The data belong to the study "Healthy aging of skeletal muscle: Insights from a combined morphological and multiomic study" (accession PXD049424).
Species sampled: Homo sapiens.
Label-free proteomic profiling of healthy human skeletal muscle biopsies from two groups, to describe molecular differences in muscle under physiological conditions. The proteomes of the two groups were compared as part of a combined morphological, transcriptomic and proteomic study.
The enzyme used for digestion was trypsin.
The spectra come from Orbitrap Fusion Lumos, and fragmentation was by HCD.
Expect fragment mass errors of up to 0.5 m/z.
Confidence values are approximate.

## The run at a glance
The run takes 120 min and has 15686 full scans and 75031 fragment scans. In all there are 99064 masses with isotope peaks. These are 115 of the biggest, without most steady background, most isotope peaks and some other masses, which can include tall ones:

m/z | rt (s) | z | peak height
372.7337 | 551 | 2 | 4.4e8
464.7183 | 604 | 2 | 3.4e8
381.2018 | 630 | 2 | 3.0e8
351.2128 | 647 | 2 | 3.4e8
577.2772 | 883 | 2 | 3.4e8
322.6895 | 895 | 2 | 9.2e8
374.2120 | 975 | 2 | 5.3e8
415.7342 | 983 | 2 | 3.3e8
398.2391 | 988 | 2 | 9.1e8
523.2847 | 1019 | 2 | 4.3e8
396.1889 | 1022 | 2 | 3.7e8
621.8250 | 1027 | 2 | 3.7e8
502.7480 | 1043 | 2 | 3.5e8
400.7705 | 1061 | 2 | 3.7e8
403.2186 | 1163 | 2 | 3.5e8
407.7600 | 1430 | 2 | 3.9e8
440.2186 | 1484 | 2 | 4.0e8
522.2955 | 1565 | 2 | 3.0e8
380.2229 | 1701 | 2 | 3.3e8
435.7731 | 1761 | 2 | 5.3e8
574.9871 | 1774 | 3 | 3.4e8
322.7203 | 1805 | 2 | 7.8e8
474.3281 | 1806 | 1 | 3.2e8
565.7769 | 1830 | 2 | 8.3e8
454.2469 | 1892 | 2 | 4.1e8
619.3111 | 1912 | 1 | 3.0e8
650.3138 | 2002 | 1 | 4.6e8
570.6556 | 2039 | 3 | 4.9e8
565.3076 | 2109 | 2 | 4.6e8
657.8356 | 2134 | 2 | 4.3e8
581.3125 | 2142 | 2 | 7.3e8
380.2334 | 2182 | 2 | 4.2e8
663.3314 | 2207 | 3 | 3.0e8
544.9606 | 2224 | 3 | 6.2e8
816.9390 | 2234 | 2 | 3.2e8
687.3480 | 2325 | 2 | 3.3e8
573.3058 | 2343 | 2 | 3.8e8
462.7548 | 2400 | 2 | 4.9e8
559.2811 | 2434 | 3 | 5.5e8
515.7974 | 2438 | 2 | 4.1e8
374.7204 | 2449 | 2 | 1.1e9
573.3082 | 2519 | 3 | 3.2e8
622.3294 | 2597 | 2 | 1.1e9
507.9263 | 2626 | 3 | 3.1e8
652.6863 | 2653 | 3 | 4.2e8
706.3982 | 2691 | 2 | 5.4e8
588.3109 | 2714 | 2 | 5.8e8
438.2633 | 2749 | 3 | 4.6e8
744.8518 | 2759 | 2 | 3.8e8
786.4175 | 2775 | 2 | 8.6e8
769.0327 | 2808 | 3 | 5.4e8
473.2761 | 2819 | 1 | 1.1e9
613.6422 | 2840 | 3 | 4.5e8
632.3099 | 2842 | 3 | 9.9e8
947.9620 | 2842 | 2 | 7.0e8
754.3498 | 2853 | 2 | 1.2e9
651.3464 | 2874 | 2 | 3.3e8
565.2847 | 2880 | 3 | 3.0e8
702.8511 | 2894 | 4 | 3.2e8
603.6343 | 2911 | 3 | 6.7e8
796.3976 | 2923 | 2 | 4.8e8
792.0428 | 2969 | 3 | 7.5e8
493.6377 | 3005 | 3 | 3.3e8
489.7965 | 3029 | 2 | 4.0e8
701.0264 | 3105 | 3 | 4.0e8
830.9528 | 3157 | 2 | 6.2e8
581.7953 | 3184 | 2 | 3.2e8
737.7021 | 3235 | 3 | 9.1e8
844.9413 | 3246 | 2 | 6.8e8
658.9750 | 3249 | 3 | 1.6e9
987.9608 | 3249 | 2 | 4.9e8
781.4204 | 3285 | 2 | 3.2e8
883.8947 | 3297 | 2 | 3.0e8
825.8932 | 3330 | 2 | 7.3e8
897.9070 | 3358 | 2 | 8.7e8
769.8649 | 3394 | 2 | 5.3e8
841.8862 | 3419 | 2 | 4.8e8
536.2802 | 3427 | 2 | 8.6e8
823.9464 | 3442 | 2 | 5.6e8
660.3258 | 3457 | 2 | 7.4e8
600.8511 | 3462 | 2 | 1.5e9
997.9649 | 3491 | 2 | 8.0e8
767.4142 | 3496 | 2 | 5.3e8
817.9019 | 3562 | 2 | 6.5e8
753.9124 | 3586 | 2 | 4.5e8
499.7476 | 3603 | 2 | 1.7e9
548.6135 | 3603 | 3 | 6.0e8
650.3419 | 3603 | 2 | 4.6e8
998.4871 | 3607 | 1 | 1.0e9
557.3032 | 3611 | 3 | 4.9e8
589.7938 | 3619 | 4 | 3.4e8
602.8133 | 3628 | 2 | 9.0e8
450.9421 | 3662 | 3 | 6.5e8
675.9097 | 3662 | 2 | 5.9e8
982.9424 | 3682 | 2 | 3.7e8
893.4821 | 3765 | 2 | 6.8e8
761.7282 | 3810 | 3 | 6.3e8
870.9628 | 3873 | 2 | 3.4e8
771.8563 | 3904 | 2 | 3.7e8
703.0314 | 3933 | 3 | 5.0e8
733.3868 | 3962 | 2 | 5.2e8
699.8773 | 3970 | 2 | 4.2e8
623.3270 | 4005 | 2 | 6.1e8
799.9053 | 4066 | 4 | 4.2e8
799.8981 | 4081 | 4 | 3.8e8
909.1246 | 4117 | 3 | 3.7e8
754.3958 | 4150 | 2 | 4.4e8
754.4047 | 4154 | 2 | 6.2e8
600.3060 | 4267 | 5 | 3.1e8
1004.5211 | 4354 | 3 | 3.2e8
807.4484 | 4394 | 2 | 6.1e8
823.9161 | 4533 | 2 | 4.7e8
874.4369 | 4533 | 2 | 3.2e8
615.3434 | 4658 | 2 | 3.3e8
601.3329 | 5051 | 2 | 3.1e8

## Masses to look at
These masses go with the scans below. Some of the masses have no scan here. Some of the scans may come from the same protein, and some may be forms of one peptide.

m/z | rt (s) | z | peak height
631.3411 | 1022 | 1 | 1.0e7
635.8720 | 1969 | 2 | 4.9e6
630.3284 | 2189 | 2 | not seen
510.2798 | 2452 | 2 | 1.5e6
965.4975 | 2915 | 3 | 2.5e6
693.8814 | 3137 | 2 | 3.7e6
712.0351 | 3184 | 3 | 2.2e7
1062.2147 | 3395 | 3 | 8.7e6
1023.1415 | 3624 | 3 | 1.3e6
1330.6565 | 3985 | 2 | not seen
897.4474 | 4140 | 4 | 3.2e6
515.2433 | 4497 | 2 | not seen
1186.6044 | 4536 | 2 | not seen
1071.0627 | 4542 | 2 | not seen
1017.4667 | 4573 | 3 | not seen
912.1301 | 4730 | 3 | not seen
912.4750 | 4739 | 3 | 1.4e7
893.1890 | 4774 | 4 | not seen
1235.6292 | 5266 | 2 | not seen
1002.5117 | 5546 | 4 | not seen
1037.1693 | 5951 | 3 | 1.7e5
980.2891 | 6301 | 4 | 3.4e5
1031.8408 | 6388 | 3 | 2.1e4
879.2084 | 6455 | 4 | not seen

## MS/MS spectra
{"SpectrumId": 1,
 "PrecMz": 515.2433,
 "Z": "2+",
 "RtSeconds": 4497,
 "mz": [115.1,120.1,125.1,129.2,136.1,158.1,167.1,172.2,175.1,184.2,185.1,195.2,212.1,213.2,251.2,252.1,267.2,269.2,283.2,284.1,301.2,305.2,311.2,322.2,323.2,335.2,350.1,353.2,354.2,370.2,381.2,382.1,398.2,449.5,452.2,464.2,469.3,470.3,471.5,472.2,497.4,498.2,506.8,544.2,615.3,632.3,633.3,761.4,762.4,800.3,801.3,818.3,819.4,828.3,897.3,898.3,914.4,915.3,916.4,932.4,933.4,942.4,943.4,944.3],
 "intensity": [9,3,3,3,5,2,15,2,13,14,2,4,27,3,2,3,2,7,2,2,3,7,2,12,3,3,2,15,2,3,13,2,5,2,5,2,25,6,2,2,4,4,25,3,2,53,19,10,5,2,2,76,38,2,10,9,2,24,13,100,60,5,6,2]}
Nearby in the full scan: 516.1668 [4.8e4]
Identified fragments: 175.1 = y1, 322.2 = y2, 469.3 = y3, 632.3 = y4, 761.4 = y5, 818.3 = y6, 932.4 = y7, 212.1 = b2, 269.2 = b3, 398.2 = b4, 158.1 = y1-NH3, 305.2 = y2-NH3, 452.2 = y3-NH3, 615.3 = y4-NH3, 914.4 = y7-H2O, 915.3 = y7-NH3, 195.2 = b2-NH3, 251.2 = b3-H2O, 252.1 = b3-NH3, 544.2 = b5-NH3, 184.2 = a2, 370.2 = a4, 381.2 = b4-NH3 or y5^2, 120.1 = imm. F, 136.1 = imm. Y, 470.3 = y3+i, 633.3 = y4+i, 762.4 = y5+i, 819.4 = y6+i, 916.4 = y7-NH3+i, 933.4 = y7+i
Proposed sequence: PNGEYFFR (almost certain)
Source protein: Titin (TTN, Q8WZ42)

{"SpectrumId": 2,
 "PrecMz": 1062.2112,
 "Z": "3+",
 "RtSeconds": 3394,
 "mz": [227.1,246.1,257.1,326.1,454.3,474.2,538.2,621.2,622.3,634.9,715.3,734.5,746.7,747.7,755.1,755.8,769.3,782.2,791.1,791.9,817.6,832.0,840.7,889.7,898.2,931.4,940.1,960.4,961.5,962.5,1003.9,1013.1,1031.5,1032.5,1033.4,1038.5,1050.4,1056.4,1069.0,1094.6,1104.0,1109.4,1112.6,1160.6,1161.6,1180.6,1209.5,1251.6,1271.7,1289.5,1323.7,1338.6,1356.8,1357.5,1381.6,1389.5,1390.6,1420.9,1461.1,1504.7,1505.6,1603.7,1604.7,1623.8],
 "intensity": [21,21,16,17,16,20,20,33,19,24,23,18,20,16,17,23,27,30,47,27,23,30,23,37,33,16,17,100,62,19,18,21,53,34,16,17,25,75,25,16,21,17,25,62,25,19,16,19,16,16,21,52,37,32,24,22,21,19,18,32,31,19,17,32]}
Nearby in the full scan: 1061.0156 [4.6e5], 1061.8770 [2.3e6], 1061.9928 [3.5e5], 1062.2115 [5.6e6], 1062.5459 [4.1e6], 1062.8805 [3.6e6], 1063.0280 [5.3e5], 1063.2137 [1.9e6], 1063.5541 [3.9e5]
Identified fragments: 246.1 = y2, 474.2 = y4, 621.2 = y5, 960.4 = y8, 1031.5 = y9, 1160.6 = y10, 1389.5 = y12, 1504.7 = y13, 1603.7 = y14, 1356.8 = y24^2, 1420.9 = y25^2, 257.1 = b3, 634.9 = b12^2, 1381.6 = b13, 755.8 = b14^2, 791.1 = b15^2, 840.7 = b16^2, 898.2 = b17^2, 1112.6 = b21^2, 817.6 = b23^3, 1271.7 = y11-NH3, 326.1 = b4-H2O, 1003.9 = b19-NH3^2 or b19-H2O^2, 1104.0 = b21-NH3^2 or b21-H2O^2, 1461.1 = b27-NH3^2 or b27-H2O^2, 961.5 = y8+i, 1032.5 = y9+i, 1161.6 = y10+i, 1390.6 = y12+i, 1505.6 = y13+i, 1604.7 = y14+i
Proposed sequence: QGASKPSRPTEEIQAVDTQEAPEIFLDVK picked at isotope +1 (highly likely)
Source protein: Titin (TTN, Q8WZ42)

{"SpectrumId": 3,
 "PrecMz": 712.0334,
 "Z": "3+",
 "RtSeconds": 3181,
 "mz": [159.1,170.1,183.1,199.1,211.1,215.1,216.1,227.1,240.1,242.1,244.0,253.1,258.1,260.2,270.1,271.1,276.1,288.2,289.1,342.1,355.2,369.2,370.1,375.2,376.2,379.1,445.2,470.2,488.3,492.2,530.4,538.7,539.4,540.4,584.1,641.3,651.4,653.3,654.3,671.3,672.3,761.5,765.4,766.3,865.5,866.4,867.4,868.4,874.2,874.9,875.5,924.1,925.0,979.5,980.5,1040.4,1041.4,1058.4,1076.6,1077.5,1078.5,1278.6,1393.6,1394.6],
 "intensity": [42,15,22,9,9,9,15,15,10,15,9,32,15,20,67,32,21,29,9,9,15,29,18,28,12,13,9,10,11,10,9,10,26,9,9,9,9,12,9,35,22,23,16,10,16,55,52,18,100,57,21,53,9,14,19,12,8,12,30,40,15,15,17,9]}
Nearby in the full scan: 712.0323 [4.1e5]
Identified fragments: 276.1 = y2, 375.2 = y3, 488.3 = y4, 651.4 = y5, 867.4 = y7, 980.5 = y8, 1077.5 = y9, 539.4 = y9^2, 1278.6 = y12, 1393.6 = y13, 761.5 = y14^2, 874.2 = y16^2, 924.1 = y17^2, 288.2 = b2, 258.1 = y2-H2O, 530.4 = y9-H2O^2, 865.5 = y16-H2O^2, 270.1 = b2-H2O, 369.2 = b3-H2O, 260.2 = a2, 159.1 = imm. W, 868.4 = y7+i, 1078.5 = y9+i, 1394.6 = y13+i
Proposed sequence: WTVPEKDGGSPITN[Deamidated]YIVEK (less likely)
Source protein: Titin (TTN, Q8WZ42), if the peptide is right

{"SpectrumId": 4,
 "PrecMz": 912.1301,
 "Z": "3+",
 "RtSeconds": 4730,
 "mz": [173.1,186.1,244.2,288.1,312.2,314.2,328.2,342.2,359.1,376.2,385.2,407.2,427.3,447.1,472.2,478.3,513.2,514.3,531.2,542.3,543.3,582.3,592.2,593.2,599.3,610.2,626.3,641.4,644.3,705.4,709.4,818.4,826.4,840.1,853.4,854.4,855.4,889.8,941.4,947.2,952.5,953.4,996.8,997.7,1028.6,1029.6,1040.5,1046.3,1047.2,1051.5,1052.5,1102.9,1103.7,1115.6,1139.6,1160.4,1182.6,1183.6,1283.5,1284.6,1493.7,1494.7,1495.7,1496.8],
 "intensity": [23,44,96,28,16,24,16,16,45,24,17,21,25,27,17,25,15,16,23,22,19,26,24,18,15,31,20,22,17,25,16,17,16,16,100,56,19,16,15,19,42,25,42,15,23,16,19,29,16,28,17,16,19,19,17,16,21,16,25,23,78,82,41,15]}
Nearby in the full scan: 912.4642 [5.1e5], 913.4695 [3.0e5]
Identified fragments: 244.2 = y2, 407.2 = y3, 478.3 = y4, 593.2 = y5, 853.4 = y7, 427.3 = y7^2, 952.5 = y8, 1051.5 = y9, 1182.6 = y10, 1283.5 = y11, 1493.7 = y13, 840.1 = y15^2, 889.8 = y16^2, 947.2 = y17^2, 996.8 = y18^2, 1046.3 = y19^2, 1102.9 = y20^2, 1160.4 = y21^2, 173.1 = b2, 288.1 = b3, 531.2 = b5, 644.3 = b6, 941.4 = b18^2, 513.2 = b5-H2O, 626.3 = b6-H2O, 854.4 = y7+i, 953.4 = y8+i, 1052.5 = y9+i, 1183.6 = y10+i, 1284.6 = y11+i, 1494.7 = y13+i
Proposed sequence: TADQDLVVDVGKPLTMVVPYDAYPK (highly likely)
Source protein: Titin (TTN, Q8WZ42)

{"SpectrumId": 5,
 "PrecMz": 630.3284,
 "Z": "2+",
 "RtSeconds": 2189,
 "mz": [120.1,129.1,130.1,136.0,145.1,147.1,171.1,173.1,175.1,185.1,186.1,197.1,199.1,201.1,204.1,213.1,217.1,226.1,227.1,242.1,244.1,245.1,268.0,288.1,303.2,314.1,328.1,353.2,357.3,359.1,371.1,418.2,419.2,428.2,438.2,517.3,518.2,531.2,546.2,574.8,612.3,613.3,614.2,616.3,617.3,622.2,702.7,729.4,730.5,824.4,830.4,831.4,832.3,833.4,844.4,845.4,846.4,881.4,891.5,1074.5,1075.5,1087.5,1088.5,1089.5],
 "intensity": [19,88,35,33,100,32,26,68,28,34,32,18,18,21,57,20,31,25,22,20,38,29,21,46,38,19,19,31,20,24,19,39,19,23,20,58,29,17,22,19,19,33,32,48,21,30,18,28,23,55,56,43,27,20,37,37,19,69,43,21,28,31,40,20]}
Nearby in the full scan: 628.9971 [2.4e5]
Against scan 4, this peptide measures about 1474.73 Da lighter. The peaks in common include that scan's b2, b3 and b5.
Identified fragments: 147.1 = y1, 204.1 = y2, 303.2 = y3, 418.2 = y4, 517.3 = y5, 616.3 = y6, 729.4 = y7, 844.4 = y8, 1087.5 = y10, 173.1 = b2, 288.1 = b3, 531.2 = b5, 129.1 = y1-H2O, 824.4 = b8-H2O, 145.1 = a2, 617.3 = y6+i
Proposed sequence: TADQDLVVDVGK (almost certain)
Source protein: Titin (TTN, Q8WZ42)

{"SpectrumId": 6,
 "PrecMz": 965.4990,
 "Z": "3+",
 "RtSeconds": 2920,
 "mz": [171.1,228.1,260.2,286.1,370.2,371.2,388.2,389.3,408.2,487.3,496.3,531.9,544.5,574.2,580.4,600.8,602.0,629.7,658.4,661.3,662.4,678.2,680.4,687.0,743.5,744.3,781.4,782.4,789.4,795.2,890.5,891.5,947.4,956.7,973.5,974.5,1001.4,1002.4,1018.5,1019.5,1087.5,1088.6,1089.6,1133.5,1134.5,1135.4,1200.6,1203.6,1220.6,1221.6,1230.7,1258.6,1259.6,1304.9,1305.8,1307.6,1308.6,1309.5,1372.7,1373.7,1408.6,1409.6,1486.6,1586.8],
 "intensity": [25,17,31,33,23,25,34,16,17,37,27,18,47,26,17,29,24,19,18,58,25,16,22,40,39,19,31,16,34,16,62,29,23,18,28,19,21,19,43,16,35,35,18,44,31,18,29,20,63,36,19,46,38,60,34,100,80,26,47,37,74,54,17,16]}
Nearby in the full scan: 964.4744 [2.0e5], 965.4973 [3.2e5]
Identified fragments: 260.2 = y2, 388.2 = y3, 487.3 = y4, 574.2 = y5, 661.3 = y6, 789.4 = y7, 890.5 = y8, 1018.5 = y9, 1133.5 = y10, 1220.6 = y11, 1307.6 = y12, 1408.6 = y13, 1304.9 = y24^2, 171.1 = b2, 286.1 = b3, 496.3 = b5, 781.4 = b7, 531.9 = b10^2, 580.4 = b11^2, 1258.6 = b12, 629.7 = b12^2, 1372.7 = b13, 687.0 = b13^2, 743.5 = b14^2, 1586.8 = b15, 370.2 = y3-H2O, 371.2 = y3-NH3, 1001.4 = y9-NH3, 1203.6 = y11-NH3, 947.4 = b9-H2O, 1230.7 = a12, 662.4 = y6+i, 782.4 = b7+i, 891.5 = y8+i, 1019.5 = y9+i, 1134.5 = y10+i, 1221.6 = y11+i, 1259.6 = b12+i, 1308.6 = y12+i, 1373.7 = b13+i, 1409.6 = y13+i
Proposed sequence: VADPIERPSPPVNLTSSDQTQSSVQLK picked at isotope +1 (about even); else VADPIERPSPPVNLTSSDQ[Deamidated]TQSSVQLK (less likely)
Source protein: Titin (TTN, Q8WZ42), if the peptide is right

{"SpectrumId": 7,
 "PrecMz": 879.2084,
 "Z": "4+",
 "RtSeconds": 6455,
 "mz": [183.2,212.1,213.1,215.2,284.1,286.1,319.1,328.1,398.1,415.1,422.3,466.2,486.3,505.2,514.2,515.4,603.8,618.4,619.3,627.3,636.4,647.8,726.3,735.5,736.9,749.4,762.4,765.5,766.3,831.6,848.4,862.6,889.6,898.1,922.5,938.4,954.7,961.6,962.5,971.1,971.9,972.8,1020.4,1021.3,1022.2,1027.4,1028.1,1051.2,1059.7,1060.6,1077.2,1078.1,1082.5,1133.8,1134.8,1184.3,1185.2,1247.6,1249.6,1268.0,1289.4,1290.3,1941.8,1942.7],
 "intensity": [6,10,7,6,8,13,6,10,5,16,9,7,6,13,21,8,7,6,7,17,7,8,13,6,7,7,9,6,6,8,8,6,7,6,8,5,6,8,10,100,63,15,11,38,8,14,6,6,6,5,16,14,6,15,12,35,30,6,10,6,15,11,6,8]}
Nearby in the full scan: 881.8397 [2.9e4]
Identified fragments: 319.1 = y3, 466.2 = y4, 922.5 = y16^2, 971.1 = y17^2, 647.8 = y17^3, 1020.4 = y18^2, 1077.2 = y19^2, 1184.3 = y21^2, 1289.4 = y23^2, 286.1 = b3, 415.1 = b4, 514.2 = b5, 627.3 = b6, 726.3 = b7, 486.3 = a5, 1133.8 = y20^2 or y31^3
Proposed sequence: DGLEVIVPNPITILVPSTGYPRPTATWC[Carbamidomethyl]FGDK (highly likely)
Source protein: Titin (TTN, Q8WZ42)

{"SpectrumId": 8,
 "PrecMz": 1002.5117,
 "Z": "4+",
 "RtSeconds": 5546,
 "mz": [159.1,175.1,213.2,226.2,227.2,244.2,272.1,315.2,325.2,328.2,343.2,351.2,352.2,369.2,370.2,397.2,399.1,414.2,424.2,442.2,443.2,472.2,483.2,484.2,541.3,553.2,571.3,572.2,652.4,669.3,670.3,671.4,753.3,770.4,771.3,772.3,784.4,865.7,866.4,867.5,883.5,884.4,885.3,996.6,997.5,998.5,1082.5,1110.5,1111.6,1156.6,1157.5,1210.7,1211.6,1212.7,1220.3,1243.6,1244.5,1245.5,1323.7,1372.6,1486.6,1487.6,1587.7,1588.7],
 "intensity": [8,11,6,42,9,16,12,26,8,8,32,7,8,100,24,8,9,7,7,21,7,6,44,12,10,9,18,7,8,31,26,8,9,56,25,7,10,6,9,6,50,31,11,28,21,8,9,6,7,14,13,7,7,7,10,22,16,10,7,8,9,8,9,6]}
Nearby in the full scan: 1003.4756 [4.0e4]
Identified fragments: 175.1 = y1, 272.1 = y2, 369.2 = y3, 483.2 = y4, 669.3 = y5, 770.4 = y6, 1156.6 = y9, 1243.6 = y10, 1372.6 = y11, 1486.6 = y12, 1587.7 = y13, 244.2 = b3, 343.2 = b4, 442.2 = b5, 571.3 = b6, 784.4 = b8, 1111.6 = b11, 865.7 = b18^2, 351.2 = y3-H2O, 352.2 = y3-NH3, 753.3 = y6-NH3, 226.2 = b3-H2O, 325.2 = b4-H2O, 424.2 = b5-H2O, 553.2 = b6-H2O, 315.2 = a4, 414.2 = a5, 866.4 = b9-NH3 or y7-NH3, 883.5 = y7 or b9, 996.6 = y8 or b10, 159.1 = imm. W, 370.2 = y3+i, 443.2 = b5+i, 484.2 = y4+i, 572.2 = b6+i, 771.3 = y6+i, 1244.5 = y10+i, 1487.6 = y12+i, 1588.7 = y13+i
Proposed sequence: ATAVVEVNVLDKPGPPAAFDITDVTNESC[Carbamidomethyl]LLTWNPPR (almost certain)
Source protein: Titin (TTN, Q8WZ42)

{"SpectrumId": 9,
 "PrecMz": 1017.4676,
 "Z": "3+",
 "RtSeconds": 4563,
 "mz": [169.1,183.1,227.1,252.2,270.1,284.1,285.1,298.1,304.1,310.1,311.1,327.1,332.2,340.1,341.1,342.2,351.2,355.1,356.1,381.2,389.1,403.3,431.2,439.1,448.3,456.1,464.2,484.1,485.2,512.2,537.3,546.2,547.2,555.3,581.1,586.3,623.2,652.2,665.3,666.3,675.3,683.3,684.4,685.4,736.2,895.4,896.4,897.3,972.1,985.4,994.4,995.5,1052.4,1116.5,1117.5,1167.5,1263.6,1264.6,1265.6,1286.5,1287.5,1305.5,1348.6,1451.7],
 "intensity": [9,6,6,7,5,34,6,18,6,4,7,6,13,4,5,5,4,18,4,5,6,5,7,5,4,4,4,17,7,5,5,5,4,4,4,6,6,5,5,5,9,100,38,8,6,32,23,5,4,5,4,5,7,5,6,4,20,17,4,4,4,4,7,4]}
Identified fragments: 586.3 = y5, 683.3 = y6, 895.4 = y8, 448.3 = y8^2, 994.4 = y9, 1263.6 = y12, 1451.7 = y14, 1348.6 = y25^2, 298.1 = b3, 355.1 = b4, 484.1 = b5, 581.1 = b6, 652.2 = b7, 665.3 = y6-H2O, 666.3 = y6-NH3, 169.1 = b4-H2O^2, 270.1 = a3, 456.1 = a5, 356.1 = b4+i, 485.2 = b5+i, 684.4 = y6+i, 896.4 = y8+i, 1264.6 = y12+i
Proposed sequence: C[Pyro-carbamidomethyl]GPGEPAYVDEPVNMSTPATVPDPPENVK (about even)
Source protein: Titin (TTN, Q8WZ42), if the peptide is right

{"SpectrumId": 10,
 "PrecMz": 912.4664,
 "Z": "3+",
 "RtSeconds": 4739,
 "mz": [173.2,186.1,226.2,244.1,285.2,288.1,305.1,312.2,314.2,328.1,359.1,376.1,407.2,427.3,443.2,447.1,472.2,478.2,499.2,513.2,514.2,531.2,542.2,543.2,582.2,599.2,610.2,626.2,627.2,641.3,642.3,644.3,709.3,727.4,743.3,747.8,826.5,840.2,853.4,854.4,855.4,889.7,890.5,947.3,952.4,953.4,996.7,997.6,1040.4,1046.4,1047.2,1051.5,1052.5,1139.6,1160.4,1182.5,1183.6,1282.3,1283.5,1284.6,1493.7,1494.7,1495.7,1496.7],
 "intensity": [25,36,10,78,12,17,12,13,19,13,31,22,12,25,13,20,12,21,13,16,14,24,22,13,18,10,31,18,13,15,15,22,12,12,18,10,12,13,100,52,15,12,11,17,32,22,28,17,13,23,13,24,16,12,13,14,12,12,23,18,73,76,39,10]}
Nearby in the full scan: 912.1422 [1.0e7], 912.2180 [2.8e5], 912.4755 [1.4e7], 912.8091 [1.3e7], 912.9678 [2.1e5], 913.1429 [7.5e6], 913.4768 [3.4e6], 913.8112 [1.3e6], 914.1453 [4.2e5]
Identified fragments: 244.1 = y2, 407.2 = y3, 478.2 = y4, 853.4 = y7, 427.3 = y7^2, 952.4 = y8, 1051.5 = y9, 1182.5 = y10, 1283.5 = y11, 642.3 = y11^2, 1493.7 = y13, 747.8 = y13^2, 840.2 = y15^2, 889.7 = y16^2, 947.3 = y17^2, 996.7 = y18^2, 1046.4 = y19^2, 1160.4 = y21^2, 173.2 = b2, 288.1 = b3, 531.2 = b5, 644.3 = b6, 743.3 = b7, 226.2 = y2-H2O, 513.2 = b5-H2O, 626.2 = b6-H2O, 854.4 = y7+i, 953.4 = y8+i, 1052.5 = y9+i, 1183.6 = y10+i, 1284.6 = y11+i, 1494.7 = y13+i
Proposed sequence: TADQDLVVDVGKPLTMVVPYDAYPK picked at isotope +1 (less likely)
Source protein: Titin (TTN, Q8WZ42), if the peptide is right

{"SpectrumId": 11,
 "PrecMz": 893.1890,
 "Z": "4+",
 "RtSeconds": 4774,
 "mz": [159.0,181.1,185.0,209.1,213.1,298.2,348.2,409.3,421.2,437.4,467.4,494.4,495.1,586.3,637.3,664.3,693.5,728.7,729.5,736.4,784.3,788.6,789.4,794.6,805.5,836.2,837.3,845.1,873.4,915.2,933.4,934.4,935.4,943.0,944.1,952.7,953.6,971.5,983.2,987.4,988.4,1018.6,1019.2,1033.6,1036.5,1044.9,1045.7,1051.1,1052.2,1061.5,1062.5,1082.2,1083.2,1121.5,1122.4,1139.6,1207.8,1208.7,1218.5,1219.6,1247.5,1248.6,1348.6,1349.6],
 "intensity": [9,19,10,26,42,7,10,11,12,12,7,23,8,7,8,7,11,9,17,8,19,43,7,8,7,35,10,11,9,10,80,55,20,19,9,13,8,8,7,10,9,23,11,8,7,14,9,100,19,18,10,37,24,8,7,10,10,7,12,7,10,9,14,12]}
Identified fragments: 348.2 = y4, 836.2 = y8, 933.4 = y9, 467.4 = y9^2, 1061.5 = y10, 1247.5 = y11, 1348.6 = y12, 983.2 = y18^2, 1033.6 = y19^2, 1082.2 = y20^2, 1207.8 = y22^2, 805.5 = y22^3, 1121.5 = y31^3, 209.1 = b2, 421.2 = b4, 1036.5 = b28^3, 181.1 = a2, 159.0 = imm. W, 837.3 = y8+i, 934.4 = y9+i, 1062.5 = y10+i, 1248.6 = y11+i, 1349.6 = y12+i
Proposed sequence: [Gln->pyro-Glu]-QPPDPPVDVEVHNPTAEAMTITWKPPLYDGGSK (almost certain)
Source protein: Titin (TTN, Q8WZ42)

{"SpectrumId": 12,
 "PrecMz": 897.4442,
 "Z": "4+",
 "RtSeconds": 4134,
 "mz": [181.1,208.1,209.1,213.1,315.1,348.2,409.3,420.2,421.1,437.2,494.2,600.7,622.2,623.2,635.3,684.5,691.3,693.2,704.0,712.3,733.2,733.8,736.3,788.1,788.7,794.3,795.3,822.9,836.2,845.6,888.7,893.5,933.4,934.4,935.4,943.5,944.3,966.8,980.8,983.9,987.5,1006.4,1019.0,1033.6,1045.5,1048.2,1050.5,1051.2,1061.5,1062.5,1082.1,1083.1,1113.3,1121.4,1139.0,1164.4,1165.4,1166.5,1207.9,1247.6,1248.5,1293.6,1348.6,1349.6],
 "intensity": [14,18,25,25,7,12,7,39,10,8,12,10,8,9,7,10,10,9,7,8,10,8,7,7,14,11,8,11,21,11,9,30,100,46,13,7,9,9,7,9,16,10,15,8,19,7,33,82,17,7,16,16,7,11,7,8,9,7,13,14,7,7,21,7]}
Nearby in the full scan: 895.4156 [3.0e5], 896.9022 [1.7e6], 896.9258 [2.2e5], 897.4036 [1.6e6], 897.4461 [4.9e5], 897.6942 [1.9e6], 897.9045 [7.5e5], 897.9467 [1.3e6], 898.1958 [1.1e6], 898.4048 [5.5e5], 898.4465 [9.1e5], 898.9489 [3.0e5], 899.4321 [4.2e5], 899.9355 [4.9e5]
Relative to scan 11, the neutral mass is about 17.02 Da heavier. The peaks in common include scan 11's y9, y10, y11, y12, y19^2, y20^2, y22^2 and y31^3.
Identified fragments: 348.2 = y4, 836.2 = y8, 933.4 = y9, 1061.5 = y10, 1247.6 = y11, 1348.6 = y12, 1033.6 = y19^2, 1082.1 = y20^2, 1139.0 = y21^2, 1207.9 = y22^2, 1050.5 = y29^3, 1121.4 = y31^3, 208.1 = b2-H2O, 209.1 = b2-NH3, 420.2 = b4-H2O, 1293.6 = b12-NH3, 934.4 = y9+i, 1062.5 = y10+i, 1248.5 = y11+i, 1349.6 = y12+i
Proposed sequence: QPPDPPVDVEVHNPTAEAMTITWKPPLYDGGSK (highly likely)
Source protein: Titin (TTN, Q8WZ42)

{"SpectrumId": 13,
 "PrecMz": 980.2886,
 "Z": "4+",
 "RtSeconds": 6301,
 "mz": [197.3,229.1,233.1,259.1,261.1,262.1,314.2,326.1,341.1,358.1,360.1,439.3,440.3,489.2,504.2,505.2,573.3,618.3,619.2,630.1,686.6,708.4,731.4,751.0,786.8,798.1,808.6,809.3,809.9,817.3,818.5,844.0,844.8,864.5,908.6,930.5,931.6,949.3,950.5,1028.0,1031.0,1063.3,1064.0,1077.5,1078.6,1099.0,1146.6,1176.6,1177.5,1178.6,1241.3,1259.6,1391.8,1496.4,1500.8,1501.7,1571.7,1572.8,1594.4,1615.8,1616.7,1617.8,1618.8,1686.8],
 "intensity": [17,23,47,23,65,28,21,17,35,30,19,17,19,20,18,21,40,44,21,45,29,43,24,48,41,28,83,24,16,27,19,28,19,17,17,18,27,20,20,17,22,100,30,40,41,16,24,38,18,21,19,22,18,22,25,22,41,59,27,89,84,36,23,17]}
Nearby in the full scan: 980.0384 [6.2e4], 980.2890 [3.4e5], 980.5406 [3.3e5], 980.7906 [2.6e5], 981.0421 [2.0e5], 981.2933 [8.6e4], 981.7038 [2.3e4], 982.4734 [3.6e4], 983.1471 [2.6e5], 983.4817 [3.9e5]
Identified fragments: 262.1 = y2, 504.2 = y4, 817.3 = y7, 930.5 = y8, 1077.5 = y9, 1176.6 = y10, 1615.8 = y15, 808.6 = y15^2, 1686.8 = y16, 844.0 = y16^2, 908.6 = y17^2, 1063.3 = y29^3, 261.1 = b2, 360.1 = b3, 489.2 = b4, 618.3 = b5, 731.4 = b6, 1500.8 = y14-H2O, 233.1 = a2, 619.2 = b5+i, 1177.5 = y10+i, 1616.7 = y15+i
Proposed sequence: LFVEEIPVEIIRPPQDILEAPGADVVFLAELNKDK picked at isotope +1 (more likely than not); else LFVEEIPVEIIRPPQ[Deamidated]DILEAPGADVVFLAELNKDK (less likely)
Source protein: Titin (TTN, Q8WZ42)

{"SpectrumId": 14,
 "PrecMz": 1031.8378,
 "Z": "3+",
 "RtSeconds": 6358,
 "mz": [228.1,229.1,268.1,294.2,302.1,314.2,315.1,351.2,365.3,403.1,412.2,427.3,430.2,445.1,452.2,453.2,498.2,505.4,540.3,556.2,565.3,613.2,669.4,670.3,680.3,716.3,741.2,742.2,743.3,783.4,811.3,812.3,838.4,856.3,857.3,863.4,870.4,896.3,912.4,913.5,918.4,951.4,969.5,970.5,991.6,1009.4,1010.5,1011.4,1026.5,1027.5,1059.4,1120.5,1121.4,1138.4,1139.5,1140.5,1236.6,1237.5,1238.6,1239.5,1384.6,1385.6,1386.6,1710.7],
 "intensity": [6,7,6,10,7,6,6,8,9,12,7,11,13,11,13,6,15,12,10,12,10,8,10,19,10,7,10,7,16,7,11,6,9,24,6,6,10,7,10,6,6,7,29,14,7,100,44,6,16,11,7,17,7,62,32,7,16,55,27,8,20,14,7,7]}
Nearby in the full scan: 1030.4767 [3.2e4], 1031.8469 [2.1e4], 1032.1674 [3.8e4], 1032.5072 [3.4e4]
Identified fragments: 294.2 = y2, 365.3 = y3, 452.2 = y4, 565.3 = y5, 680.3 = y6, 811.3 = y7, 912.4 = y8, 1009.4 = y9, 505.4 = y9^2, 1138.4 = y10, 1237.5 = y11, 1384.6 = y12, 228.1 = b3, 315.1 = b4, 430.2 = b5, 743.3 = b8, 856.3 = b9, 1026.5 = b11, 1236.6 = b13, 669.4 = b14^2, 991.6 = y9-H2O, 1120.5 = y10-H2O, 412.2 = b5-H2O, 838.4 = b9-H2O, 951.4 = b10-H2O, 870.4 = y16-NH3^2 or y16-H2O^2, 969.5 = b10 or b20-H2O^2, 812.3 = y7+i, 857.3 = b9+i, 913.5 = y8+i, 1010.5 = y9+i, 1027.5 = b11+i, 1139.5 = y10+i, 1238.6 = y11+i, 1385.6 = y12+i
Proposed sequence: AGVSDPSEILGPLTADDAFVEPTMDLSAFK (almost certain)
Source protein: Titin (TTN, Q8WZ42)

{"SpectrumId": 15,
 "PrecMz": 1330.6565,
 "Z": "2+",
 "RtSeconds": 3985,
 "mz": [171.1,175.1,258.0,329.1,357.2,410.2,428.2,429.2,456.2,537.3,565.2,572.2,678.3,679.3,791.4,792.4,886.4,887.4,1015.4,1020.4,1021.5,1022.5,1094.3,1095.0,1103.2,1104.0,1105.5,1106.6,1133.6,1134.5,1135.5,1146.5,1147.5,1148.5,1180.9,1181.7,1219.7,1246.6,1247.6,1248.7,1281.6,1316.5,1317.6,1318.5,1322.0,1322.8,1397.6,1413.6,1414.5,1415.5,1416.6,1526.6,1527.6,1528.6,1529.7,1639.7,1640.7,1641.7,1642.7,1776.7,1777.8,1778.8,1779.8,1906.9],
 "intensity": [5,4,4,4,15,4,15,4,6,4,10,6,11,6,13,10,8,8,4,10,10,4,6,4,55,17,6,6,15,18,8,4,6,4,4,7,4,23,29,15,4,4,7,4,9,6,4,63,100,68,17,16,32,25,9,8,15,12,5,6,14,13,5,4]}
Identified fragments: 175.1 = y1, 572.2 = y4, 887.4 = y7, 1147.5 = y9, 1317.6 = y11, 1414.5 = y12, 1527.6 = y13, 1640.7 = y14, 1777.8 = y15, 1103.2 = y19^2, 1180.9 = y21^2, 1281.6 = y23^2, 171.1 = b2, 357.2 = b4, 456.2 = b5, 1020.4 = b10, 1133.6 = b11, 1246.6 = b12, 1397.6 = y12-NH3, 329.1 = a4, 428.2 = a5, 1105.5 = a11, 1148.5 = y9+i, 1318.5 = y11+i, 1415.5 = y12+i, 1528.6 = y13+i, 1641.7 = y14+i, 1778.8 = y15+i
Proposed sequence: VAEGVPTTQHLLPGLMEGQ[Deamidated]EYSFR (less likely); else VAEGVPTTQ[Deamidated]HLLPGLMEGQEYSFR (less likely)
Source protein: Titin (TTN, Q8WZ42), if the peptide is right

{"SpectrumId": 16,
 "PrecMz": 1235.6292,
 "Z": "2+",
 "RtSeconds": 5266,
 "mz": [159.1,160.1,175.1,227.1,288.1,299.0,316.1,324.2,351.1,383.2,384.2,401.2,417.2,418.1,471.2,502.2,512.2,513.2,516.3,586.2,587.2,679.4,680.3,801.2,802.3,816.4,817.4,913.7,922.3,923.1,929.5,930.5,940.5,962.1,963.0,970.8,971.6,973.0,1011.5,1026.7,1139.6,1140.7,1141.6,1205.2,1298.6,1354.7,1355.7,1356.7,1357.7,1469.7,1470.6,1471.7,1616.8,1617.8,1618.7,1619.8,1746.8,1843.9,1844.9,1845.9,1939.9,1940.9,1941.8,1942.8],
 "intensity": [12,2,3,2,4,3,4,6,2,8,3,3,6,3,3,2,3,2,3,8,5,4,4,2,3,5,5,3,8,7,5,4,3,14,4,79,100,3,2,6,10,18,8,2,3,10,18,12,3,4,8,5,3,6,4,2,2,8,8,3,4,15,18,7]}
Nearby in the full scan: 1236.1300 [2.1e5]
Identified fragments: 175.1 = y1, 417.2 = y3, 516.3 = y4, 679.4 = y5, 816.4 = y6, 929.5 = y7, 1139.6 = y9, 1354.7 = y12, 1469.7 = y13, 1616.8 = y14, 922.3 = y16^2, 1939.9 = y17, 970.8 = y17^2, 401.2 = b3, 383.2 = b3-H2O, 512.2 = b4-H2O, 502.2 = a4, 159.1 = imm. W
Proposed sequence: LTWEPPEFDGGTPILHYVLER picked at isotope +1 (almost certain)
Source protein: Titin (TTN, Q8WZ42)

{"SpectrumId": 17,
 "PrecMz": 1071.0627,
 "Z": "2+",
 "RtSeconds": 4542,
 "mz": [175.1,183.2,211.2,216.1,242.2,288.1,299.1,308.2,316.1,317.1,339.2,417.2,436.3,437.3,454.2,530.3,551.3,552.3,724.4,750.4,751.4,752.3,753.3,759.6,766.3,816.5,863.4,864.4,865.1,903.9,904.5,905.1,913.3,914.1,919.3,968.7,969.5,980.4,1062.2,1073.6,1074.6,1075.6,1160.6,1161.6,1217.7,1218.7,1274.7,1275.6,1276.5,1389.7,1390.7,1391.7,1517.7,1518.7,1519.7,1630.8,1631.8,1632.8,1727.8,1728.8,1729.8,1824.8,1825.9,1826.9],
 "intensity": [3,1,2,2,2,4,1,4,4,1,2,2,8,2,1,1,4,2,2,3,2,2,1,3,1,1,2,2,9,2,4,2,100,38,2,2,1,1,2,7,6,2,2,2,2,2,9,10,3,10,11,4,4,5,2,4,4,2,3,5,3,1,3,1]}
Identified fragments: 175.1 = y1, 417.2 = y3, 750.4 = y6, 863.4 = y7, 1073.6 = y9, 1274.7 = y12, 1389.7 = y13, 1517.7 = y14, 759.6 = y14^2, 1630.8 = y15, 1727.8 = y16, 913.3 = y17^2, 316.1 = b2, 980.4 = b9, 1390.7 = b13, 288.1 = a2, 1391.7 = b13+i, 1631.8 = y15+i
Proposed sequence: WEPPLKDGGSPILGYIIER picked at isotope +1 (about even)
Source protein: Titin (TTN, Q8WZ42), if the peptide is right

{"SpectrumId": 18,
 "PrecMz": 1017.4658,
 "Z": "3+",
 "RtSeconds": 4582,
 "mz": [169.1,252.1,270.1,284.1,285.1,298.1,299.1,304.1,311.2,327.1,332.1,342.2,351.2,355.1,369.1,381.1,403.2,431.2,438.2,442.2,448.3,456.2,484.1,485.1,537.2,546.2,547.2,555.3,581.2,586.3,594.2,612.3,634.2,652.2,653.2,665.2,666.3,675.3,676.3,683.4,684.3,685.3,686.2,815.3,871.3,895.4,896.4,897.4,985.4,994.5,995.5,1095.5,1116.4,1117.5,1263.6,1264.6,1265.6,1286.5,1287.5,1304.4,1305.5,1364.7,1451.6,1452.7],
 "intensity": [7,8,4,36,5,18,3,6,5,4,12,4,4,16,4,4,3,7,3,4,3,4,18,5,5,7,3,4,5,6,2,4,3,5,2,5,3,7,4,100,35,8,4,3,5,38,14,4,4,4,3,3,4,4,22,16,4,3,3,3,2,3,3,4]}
Identified fragments: 586.3 = y5, 683.4 = y6, 895.4 = y8, 448.3 = y8^2, 994.5 = y9, 1095.5 = y10, 1263.6 = y12, 1364.7 = y13, 298.1 = b3, 355.1 = b4, 484.1 = b5, 581.2 = b6, 652.2 = b7, 815.3 = b8, 1452.7 = b28^2, 634.2 = b7-H2O, 270.1 = a3, 456.2 = a5, 485.1 = b5+i, 653.2 = b7+i, 684.3 = y6+i, 896.4 = y8+i, 1264.6 = y12+i
Proposed sequence: C[Pyro-carbamidomethyl]GPGEPAYVDEPVNMSTPATVPDPPENVK (more likely than not)
Source protein: Titin (TTN, Q8WZ42), if the peptide is right

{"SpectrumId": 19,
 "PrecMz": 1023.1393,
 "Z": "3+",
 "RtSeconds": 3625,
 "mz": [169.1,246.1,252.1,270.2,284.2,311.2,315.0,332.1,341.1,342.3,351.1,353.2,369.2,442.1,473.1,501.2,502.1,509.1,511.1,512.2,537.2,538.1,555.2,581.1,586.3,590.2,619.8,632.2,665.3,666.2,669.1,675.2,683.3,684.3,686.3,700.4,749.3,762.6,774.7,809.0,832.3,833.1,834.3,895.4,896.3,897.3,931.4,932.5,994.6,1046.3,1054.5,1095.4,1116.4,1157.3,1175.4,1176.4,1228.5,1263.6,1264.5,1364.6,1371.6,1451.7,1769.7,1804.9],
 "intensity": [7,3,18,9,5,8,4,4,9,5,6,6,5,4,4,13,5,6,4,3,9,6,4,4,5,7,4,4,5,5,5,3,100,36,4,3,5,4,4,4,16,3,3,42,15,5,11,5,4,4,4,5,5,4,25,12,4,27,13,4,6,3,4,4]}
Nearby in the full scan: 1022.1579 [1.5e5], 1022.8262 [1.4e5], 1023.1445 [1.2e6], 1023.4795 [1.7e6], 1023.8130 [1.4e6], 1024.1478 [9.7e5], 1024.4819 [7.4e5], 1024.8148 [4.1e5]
Identified fragments: 246.1 = y2, 586.3 = y5, 683.3 = y6, 895.4 = y8, 994.6 = y9, 1095.4 = y10, 1263.6 = y12, 632.2 = y12^2, 1364.6 = y13, 1451.7 = y14, 315.0 = b3, 501.2 = b5, 669.1 = b7, 832.3 = b8, 931.4 = b9, 1046.3 = b10, 1175.4 = b11, 1371.6 = b13, 809.0 = b15^2, 665.3 = y6-H2O, 1157.3 = b11-H2O, 473.1 = a5, 502.1 = b5+i, 684.3 = y6+i, 833.1 = b8+i, 896.3 = y8+i, 932.5 = b9+i, 1176.4 = b11+i, 1264.5 = y12+i
Proposed sequence: C[Carbamidomethyl]GPGEPAYVDEPVNMSTPATVPDPPENVK (almost certain)
Source protein: Titin (TTN, Q8WZ42)

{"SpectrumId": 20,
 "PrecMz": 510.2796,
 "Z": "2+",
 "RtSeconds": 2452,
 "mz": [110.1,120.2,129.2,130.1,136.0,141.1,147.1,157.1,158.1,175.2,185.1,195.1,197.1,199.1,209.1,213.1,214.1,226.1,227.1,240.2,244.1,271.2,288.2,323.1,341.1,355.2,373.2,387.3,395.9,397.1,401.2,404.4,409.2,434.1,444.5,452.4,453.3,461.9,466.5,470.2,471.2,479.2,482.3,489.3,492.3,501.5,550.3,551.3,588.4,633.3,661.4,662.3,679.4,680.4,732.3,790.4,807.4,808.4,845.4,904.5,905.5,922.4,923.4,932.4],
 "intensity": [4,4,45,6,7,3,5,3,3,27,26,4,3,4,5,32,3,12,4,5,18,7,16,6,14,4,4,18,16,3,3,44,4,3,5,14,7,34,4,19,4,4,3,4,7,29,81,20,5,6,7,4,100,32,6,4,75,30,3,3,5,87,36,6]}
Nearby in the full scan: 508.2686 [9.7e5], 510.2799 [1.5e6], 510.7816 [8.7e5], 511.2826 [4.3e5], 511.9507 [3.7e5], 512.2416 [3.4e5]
Identified fragments: 175.2 = y1, 288.2 = y2, 387.3 = y3, 550.3 = y4, 679.4 = y5, 807.4 = y6, 404.4 = y6^2, 922.4 = y7, 461.9 = y7^2, 213.1 = b2, 341.1 = b3, 470.2 = b4, 633.3 = b5, 732.3 = b6, 845.4 = b7, 157.1 = y1-H2O, 158.1 = y1-NH3, 271.2 = y2-NH3, 661.4 = y5-H2O, 790.4 = y6-NH3, 904.5 = y7-H2O, 905.5 = y7-NH3, 195.1 = b2-H2O, 323.1 = b3-H2O, 452.4 = b4-H2O, 185.1 = a2, 501.5 = precursor-H2O^2, 136.0 = imm. Y, 471.2 = b4+i, 551.3 = y4+i, 680.4 = y5+i, 808.4 = y6+i, 923.4 = y7+i
Proposed sequence: PDKEYVLR (almost certain)
Source protein: Titin (TTN, Q8WZ42)

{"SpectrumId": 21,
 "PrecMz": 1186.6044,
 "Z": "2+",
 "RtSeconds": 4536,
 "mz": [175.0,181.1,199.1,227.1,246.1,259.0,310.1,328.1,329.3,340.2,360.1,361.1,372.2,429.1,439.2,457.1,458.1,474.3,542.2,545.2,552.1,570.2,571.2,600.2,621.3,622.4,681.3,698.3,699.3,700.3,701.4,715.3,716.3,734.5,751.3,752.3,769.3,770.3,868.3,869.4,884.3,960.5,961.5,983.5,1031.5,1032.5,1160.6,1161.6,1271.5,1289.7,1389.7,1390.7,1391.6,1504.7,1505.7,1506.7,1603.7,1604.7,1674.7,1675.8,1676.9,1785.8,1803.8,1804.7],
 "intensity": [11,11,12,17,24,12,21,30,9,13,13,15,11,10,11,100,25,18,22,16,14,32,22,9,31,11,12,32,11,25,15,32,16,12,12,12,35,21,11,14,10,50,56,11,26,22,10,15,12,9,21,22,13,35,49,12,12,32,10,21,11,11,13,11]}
Identified fragments: 246.1 = y2, 361.1 = y3, 474.3 = y4, 621.3 = y5, 734.5 = y6, 960.5 = y8, 1031.5 = y9, 1160.6 = y10, 1389.7 = y12, 1504.7 = y13, 1603.7 = y14, 1674.7 = y15, 199.1 = b2, 328.1 = b3, 457.1 = b4, 570.2 = b5, 698.3 = b6, 769.3 = b7, 868.3 = b8, 983.5 = b9, 1271.5 = y11-NH3, 1785.8 = y16-NH3, 181.1 = b2-H2O, 310.1 = b3-H2O, 439.2 = b4-H2O, 552.1 = b5-H2O, 681.3 = b6-NH3, 751.3 = b7-H2O, 429.1 = a4, 542.2 = a5, 458.1 = b4+i, 622.4 = y5+i, 699.3 = b6+i, 770.3 = b7+i, 1390.7 = y12+i
Proposed sequence: PTEEIQAVDTQEAPEIFLDVK (almost certain)
Source protein: Titin (TTN, Q8WZ42)

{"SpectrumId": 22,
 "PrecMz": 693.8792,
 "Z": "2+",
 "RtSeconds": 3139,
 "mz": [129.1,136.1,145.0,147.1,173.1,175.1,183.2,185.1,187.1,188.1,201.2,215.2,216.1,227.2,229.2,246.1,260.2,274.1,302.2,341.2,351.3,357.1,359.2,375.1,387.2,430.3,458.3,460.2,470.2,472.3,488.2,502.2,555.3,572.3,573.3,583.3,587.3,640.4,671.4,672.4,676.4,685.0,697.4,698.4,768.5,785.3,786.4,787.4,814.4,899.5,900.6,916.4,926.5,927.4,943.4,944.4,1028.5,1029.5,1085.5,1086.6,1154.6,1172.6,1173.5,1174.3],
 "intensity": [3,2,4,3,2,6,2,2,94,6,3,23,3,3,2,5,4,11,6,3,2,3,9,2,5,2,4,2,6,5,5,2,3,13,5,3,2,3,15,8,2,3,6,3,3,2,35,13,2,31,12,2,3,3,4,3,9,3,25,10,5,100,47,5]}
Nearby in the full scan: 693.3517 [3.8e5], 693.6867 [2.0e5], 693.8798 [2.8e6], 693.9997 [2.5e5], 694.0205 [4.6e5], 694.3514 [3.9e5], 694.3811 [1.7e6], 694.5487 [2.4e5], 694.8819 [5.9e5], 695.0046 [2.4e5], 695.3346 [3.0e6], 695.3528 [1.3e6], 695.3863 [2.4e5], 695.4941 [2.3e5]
Identified fragments: 175.1 = y1, 246.1 = y2, 458.3 = y4, 572.3 = y5, 671.4 = y6, 786.4 = y7, 899.5 = y8, 1085.5 = y10, 1172.6 = y11, 215.2 = b2, 302.2 = b3, 488.2 = b5, 229.2 = y2-NH3, 555.3 = y5-NH3, 768.5 = y7-H2O, 1154.6 = y11-H2O, 470.2 = b5-H2O, 583.3 = b6-H2O, 187.1 = a2, 274.1 = a3, 460.2 = a5, 359.2 = b4 or y3, 1028.5 = b10 or y9, 672.4 = y6+i, 787.4 = y7+i, 900.6 = y8+i, 1086.6 = y10+i, 1173.5 = y11+i
Proposed sequence: TISGEIDVNVIAR (highly likely)
Source protein: Titin (TTN, Q8WZ42)

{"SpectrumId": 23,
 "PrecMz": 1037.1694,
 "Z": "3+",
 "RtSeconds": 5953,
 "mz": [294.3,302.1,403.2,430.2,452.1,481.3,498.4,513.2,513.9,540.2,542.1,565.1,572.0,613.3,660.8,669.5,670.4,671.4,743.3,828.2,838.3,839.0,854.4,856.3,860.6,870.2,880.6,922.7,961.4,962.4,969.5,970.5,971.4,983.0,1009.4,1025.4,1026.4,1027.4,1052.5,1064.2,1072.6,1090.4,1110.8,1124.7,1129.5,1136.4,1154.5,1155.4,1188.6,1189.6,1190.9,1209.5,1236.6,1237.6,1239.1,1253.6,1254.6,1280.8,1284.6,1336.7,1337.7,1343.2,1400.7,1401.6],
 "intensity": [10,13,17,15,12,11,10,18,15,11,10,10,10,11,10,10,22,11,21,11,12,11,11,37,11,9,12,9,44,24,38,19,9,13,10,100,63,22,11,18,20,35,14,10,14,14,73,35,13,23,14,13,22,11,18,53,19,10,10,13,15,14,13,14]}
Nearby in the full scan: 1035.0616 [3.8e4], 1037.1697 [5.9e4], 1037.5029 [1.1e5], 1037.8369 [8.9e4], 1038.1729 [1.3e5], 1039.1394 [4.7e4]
Compared with scan 14, this peptide measures about 15.99 Da heavier. Recurring here: that scan's b5, b8, b9, y2 and y4. Shifted by that mass, divided by the ion's charge: scan 14's y9 to 1025.4, y9^2 to 513.2, y10 to 1154.5, y11 to 1253.6, y12 to 1400.7.
Identified fragments: 294.3 = y2, 452.1 = y4, 1025.4 = y9, 513.2 = y9^2, 1154.5 = y10, 1253.6 = y11, 1400.7 = y12, 430.2 = b5, 743.3 = b8, 856.3 = b9, 969.5 = b10, 1337.7 = b14, 838.3 = b9-H2O, 1236.6 = b13 or y11-NH3, 970.5 = b10+i, 1155.4 = y10+i, 1254.6 = y11+i, 1401.6 = y12+i
Proposed sequence: AGVSDPSEILGPLTADDAFVEPTM[Oxidation]DLSAFK (highly likely)
Source protein: Titin (TTN, Q8WZ42)

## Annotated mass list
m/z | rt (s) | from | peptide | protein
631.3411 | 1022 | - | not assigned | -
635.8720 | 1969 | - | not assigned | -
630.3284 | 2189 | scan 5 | TADQDLVVDVGK | TTN
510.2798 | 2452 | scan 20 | PDKEYVLR | TTN
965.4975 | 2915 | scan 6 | VADPIERPSPPVNLTSSDQTQSSVQLK picked at isotope +1 (uncertain) | TTN, if the peptide is right
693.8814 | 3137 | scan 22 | TISGEIDVNVIAR | TTN
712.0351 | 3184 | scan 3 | WTVPEKDGGSPITN[Deamidated]YIVEK (only a guess) | TTN, if the peptide is right
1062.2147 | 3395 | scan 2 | QGASKPSRPTEEIQAVDTQEAPEIFLDVK picked at isotope +1 | TTN
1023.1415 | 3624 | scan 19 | C[Carbamidomethyl]GPGEPAYVDEPVNMSTPATVPDPPENVK | TTN
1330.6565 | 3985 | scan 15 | VAEGVPTTQHLLPGLMEGQ[Deamidated]EYSFR (only a guess) | TTN, if the peptide is right
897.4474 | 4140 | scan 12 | QPPDPPVDVEVHNPTAEAMTITWKPPLYDGGSK | TTN
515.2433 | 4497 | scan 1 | PNGEYFFR | TTN
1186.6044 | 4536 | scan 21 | PTEEIQAVDTQEAPEIFLDVK | TTN
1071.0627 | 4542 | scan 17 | WEPPLKDGGSPILGYIIER picked at isotope +1 (only a guess) | TTN, if the peptide is right
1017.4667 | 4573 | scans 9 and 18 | C[Pyro-carbamidomethyl]GPGEPAYVDEPVNMSTPATVPDPPENVK (uncertain) | TTN, if the peptide is right
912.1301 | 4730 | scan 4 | TADQDLVVDVGKPLTMVVPYDAYPK | TTN
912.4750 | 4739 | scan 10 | TADQDLVVDVGKPLTMVVPYDAYPK picked at isotope +1 (only a guess) | TTN, if the peptide is right
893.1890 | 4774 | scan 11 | [Gln->pyro-Glu]-QPPDPPVDVEVHNPTAEAMTITWKPPLYDGGSK | TTN
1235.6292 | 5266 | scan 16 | LTWEPPEFDGGTPILHYVLER picked at isotope +1 | TTN
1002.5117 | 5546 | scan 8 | ATAVVEVNVLDKPGPPAAFDITDVTNESC[Carbamidomethyl]LLTWNPPR | TTN
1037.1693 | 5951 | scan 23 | AGVSDPSEILGPLTADDAFVEPTM[Oxidation]DLSAFK | TTN
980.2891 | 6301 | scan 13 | LFVEEIPVEIIRPPQDILEAPGADVVFLAELNKDK picked at isotope +1 (uncertain) | TTN
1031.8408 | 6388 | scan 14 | AGVSDPSEILGPLTADDAFVEPTMDLSAFK | TTN
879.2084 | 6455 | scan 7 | DGLEVIVPNPITILVPSTGYPRPTATWC[Carbamidomethyl]FGDK | TTN

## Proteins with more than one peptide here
- Scans 1, 2, 4, 5, 7, 8, 11, 12, 13, 14, 16, 19, 20, 21, 22 and 23: 14 peptides of Titin (TTN, Q8WZ42). These scans cover residues 13832-13866, 13931-13955, 14299-14360, 14402-14414, 14494-14522, 14594-14622, 14699-14735, 15279-15286, 15425-15445, 15472-15479 and 15505-15537 of its 34350 residues. Scans 3, 6, 9, 10, 15, 17 and 18 may belong here too.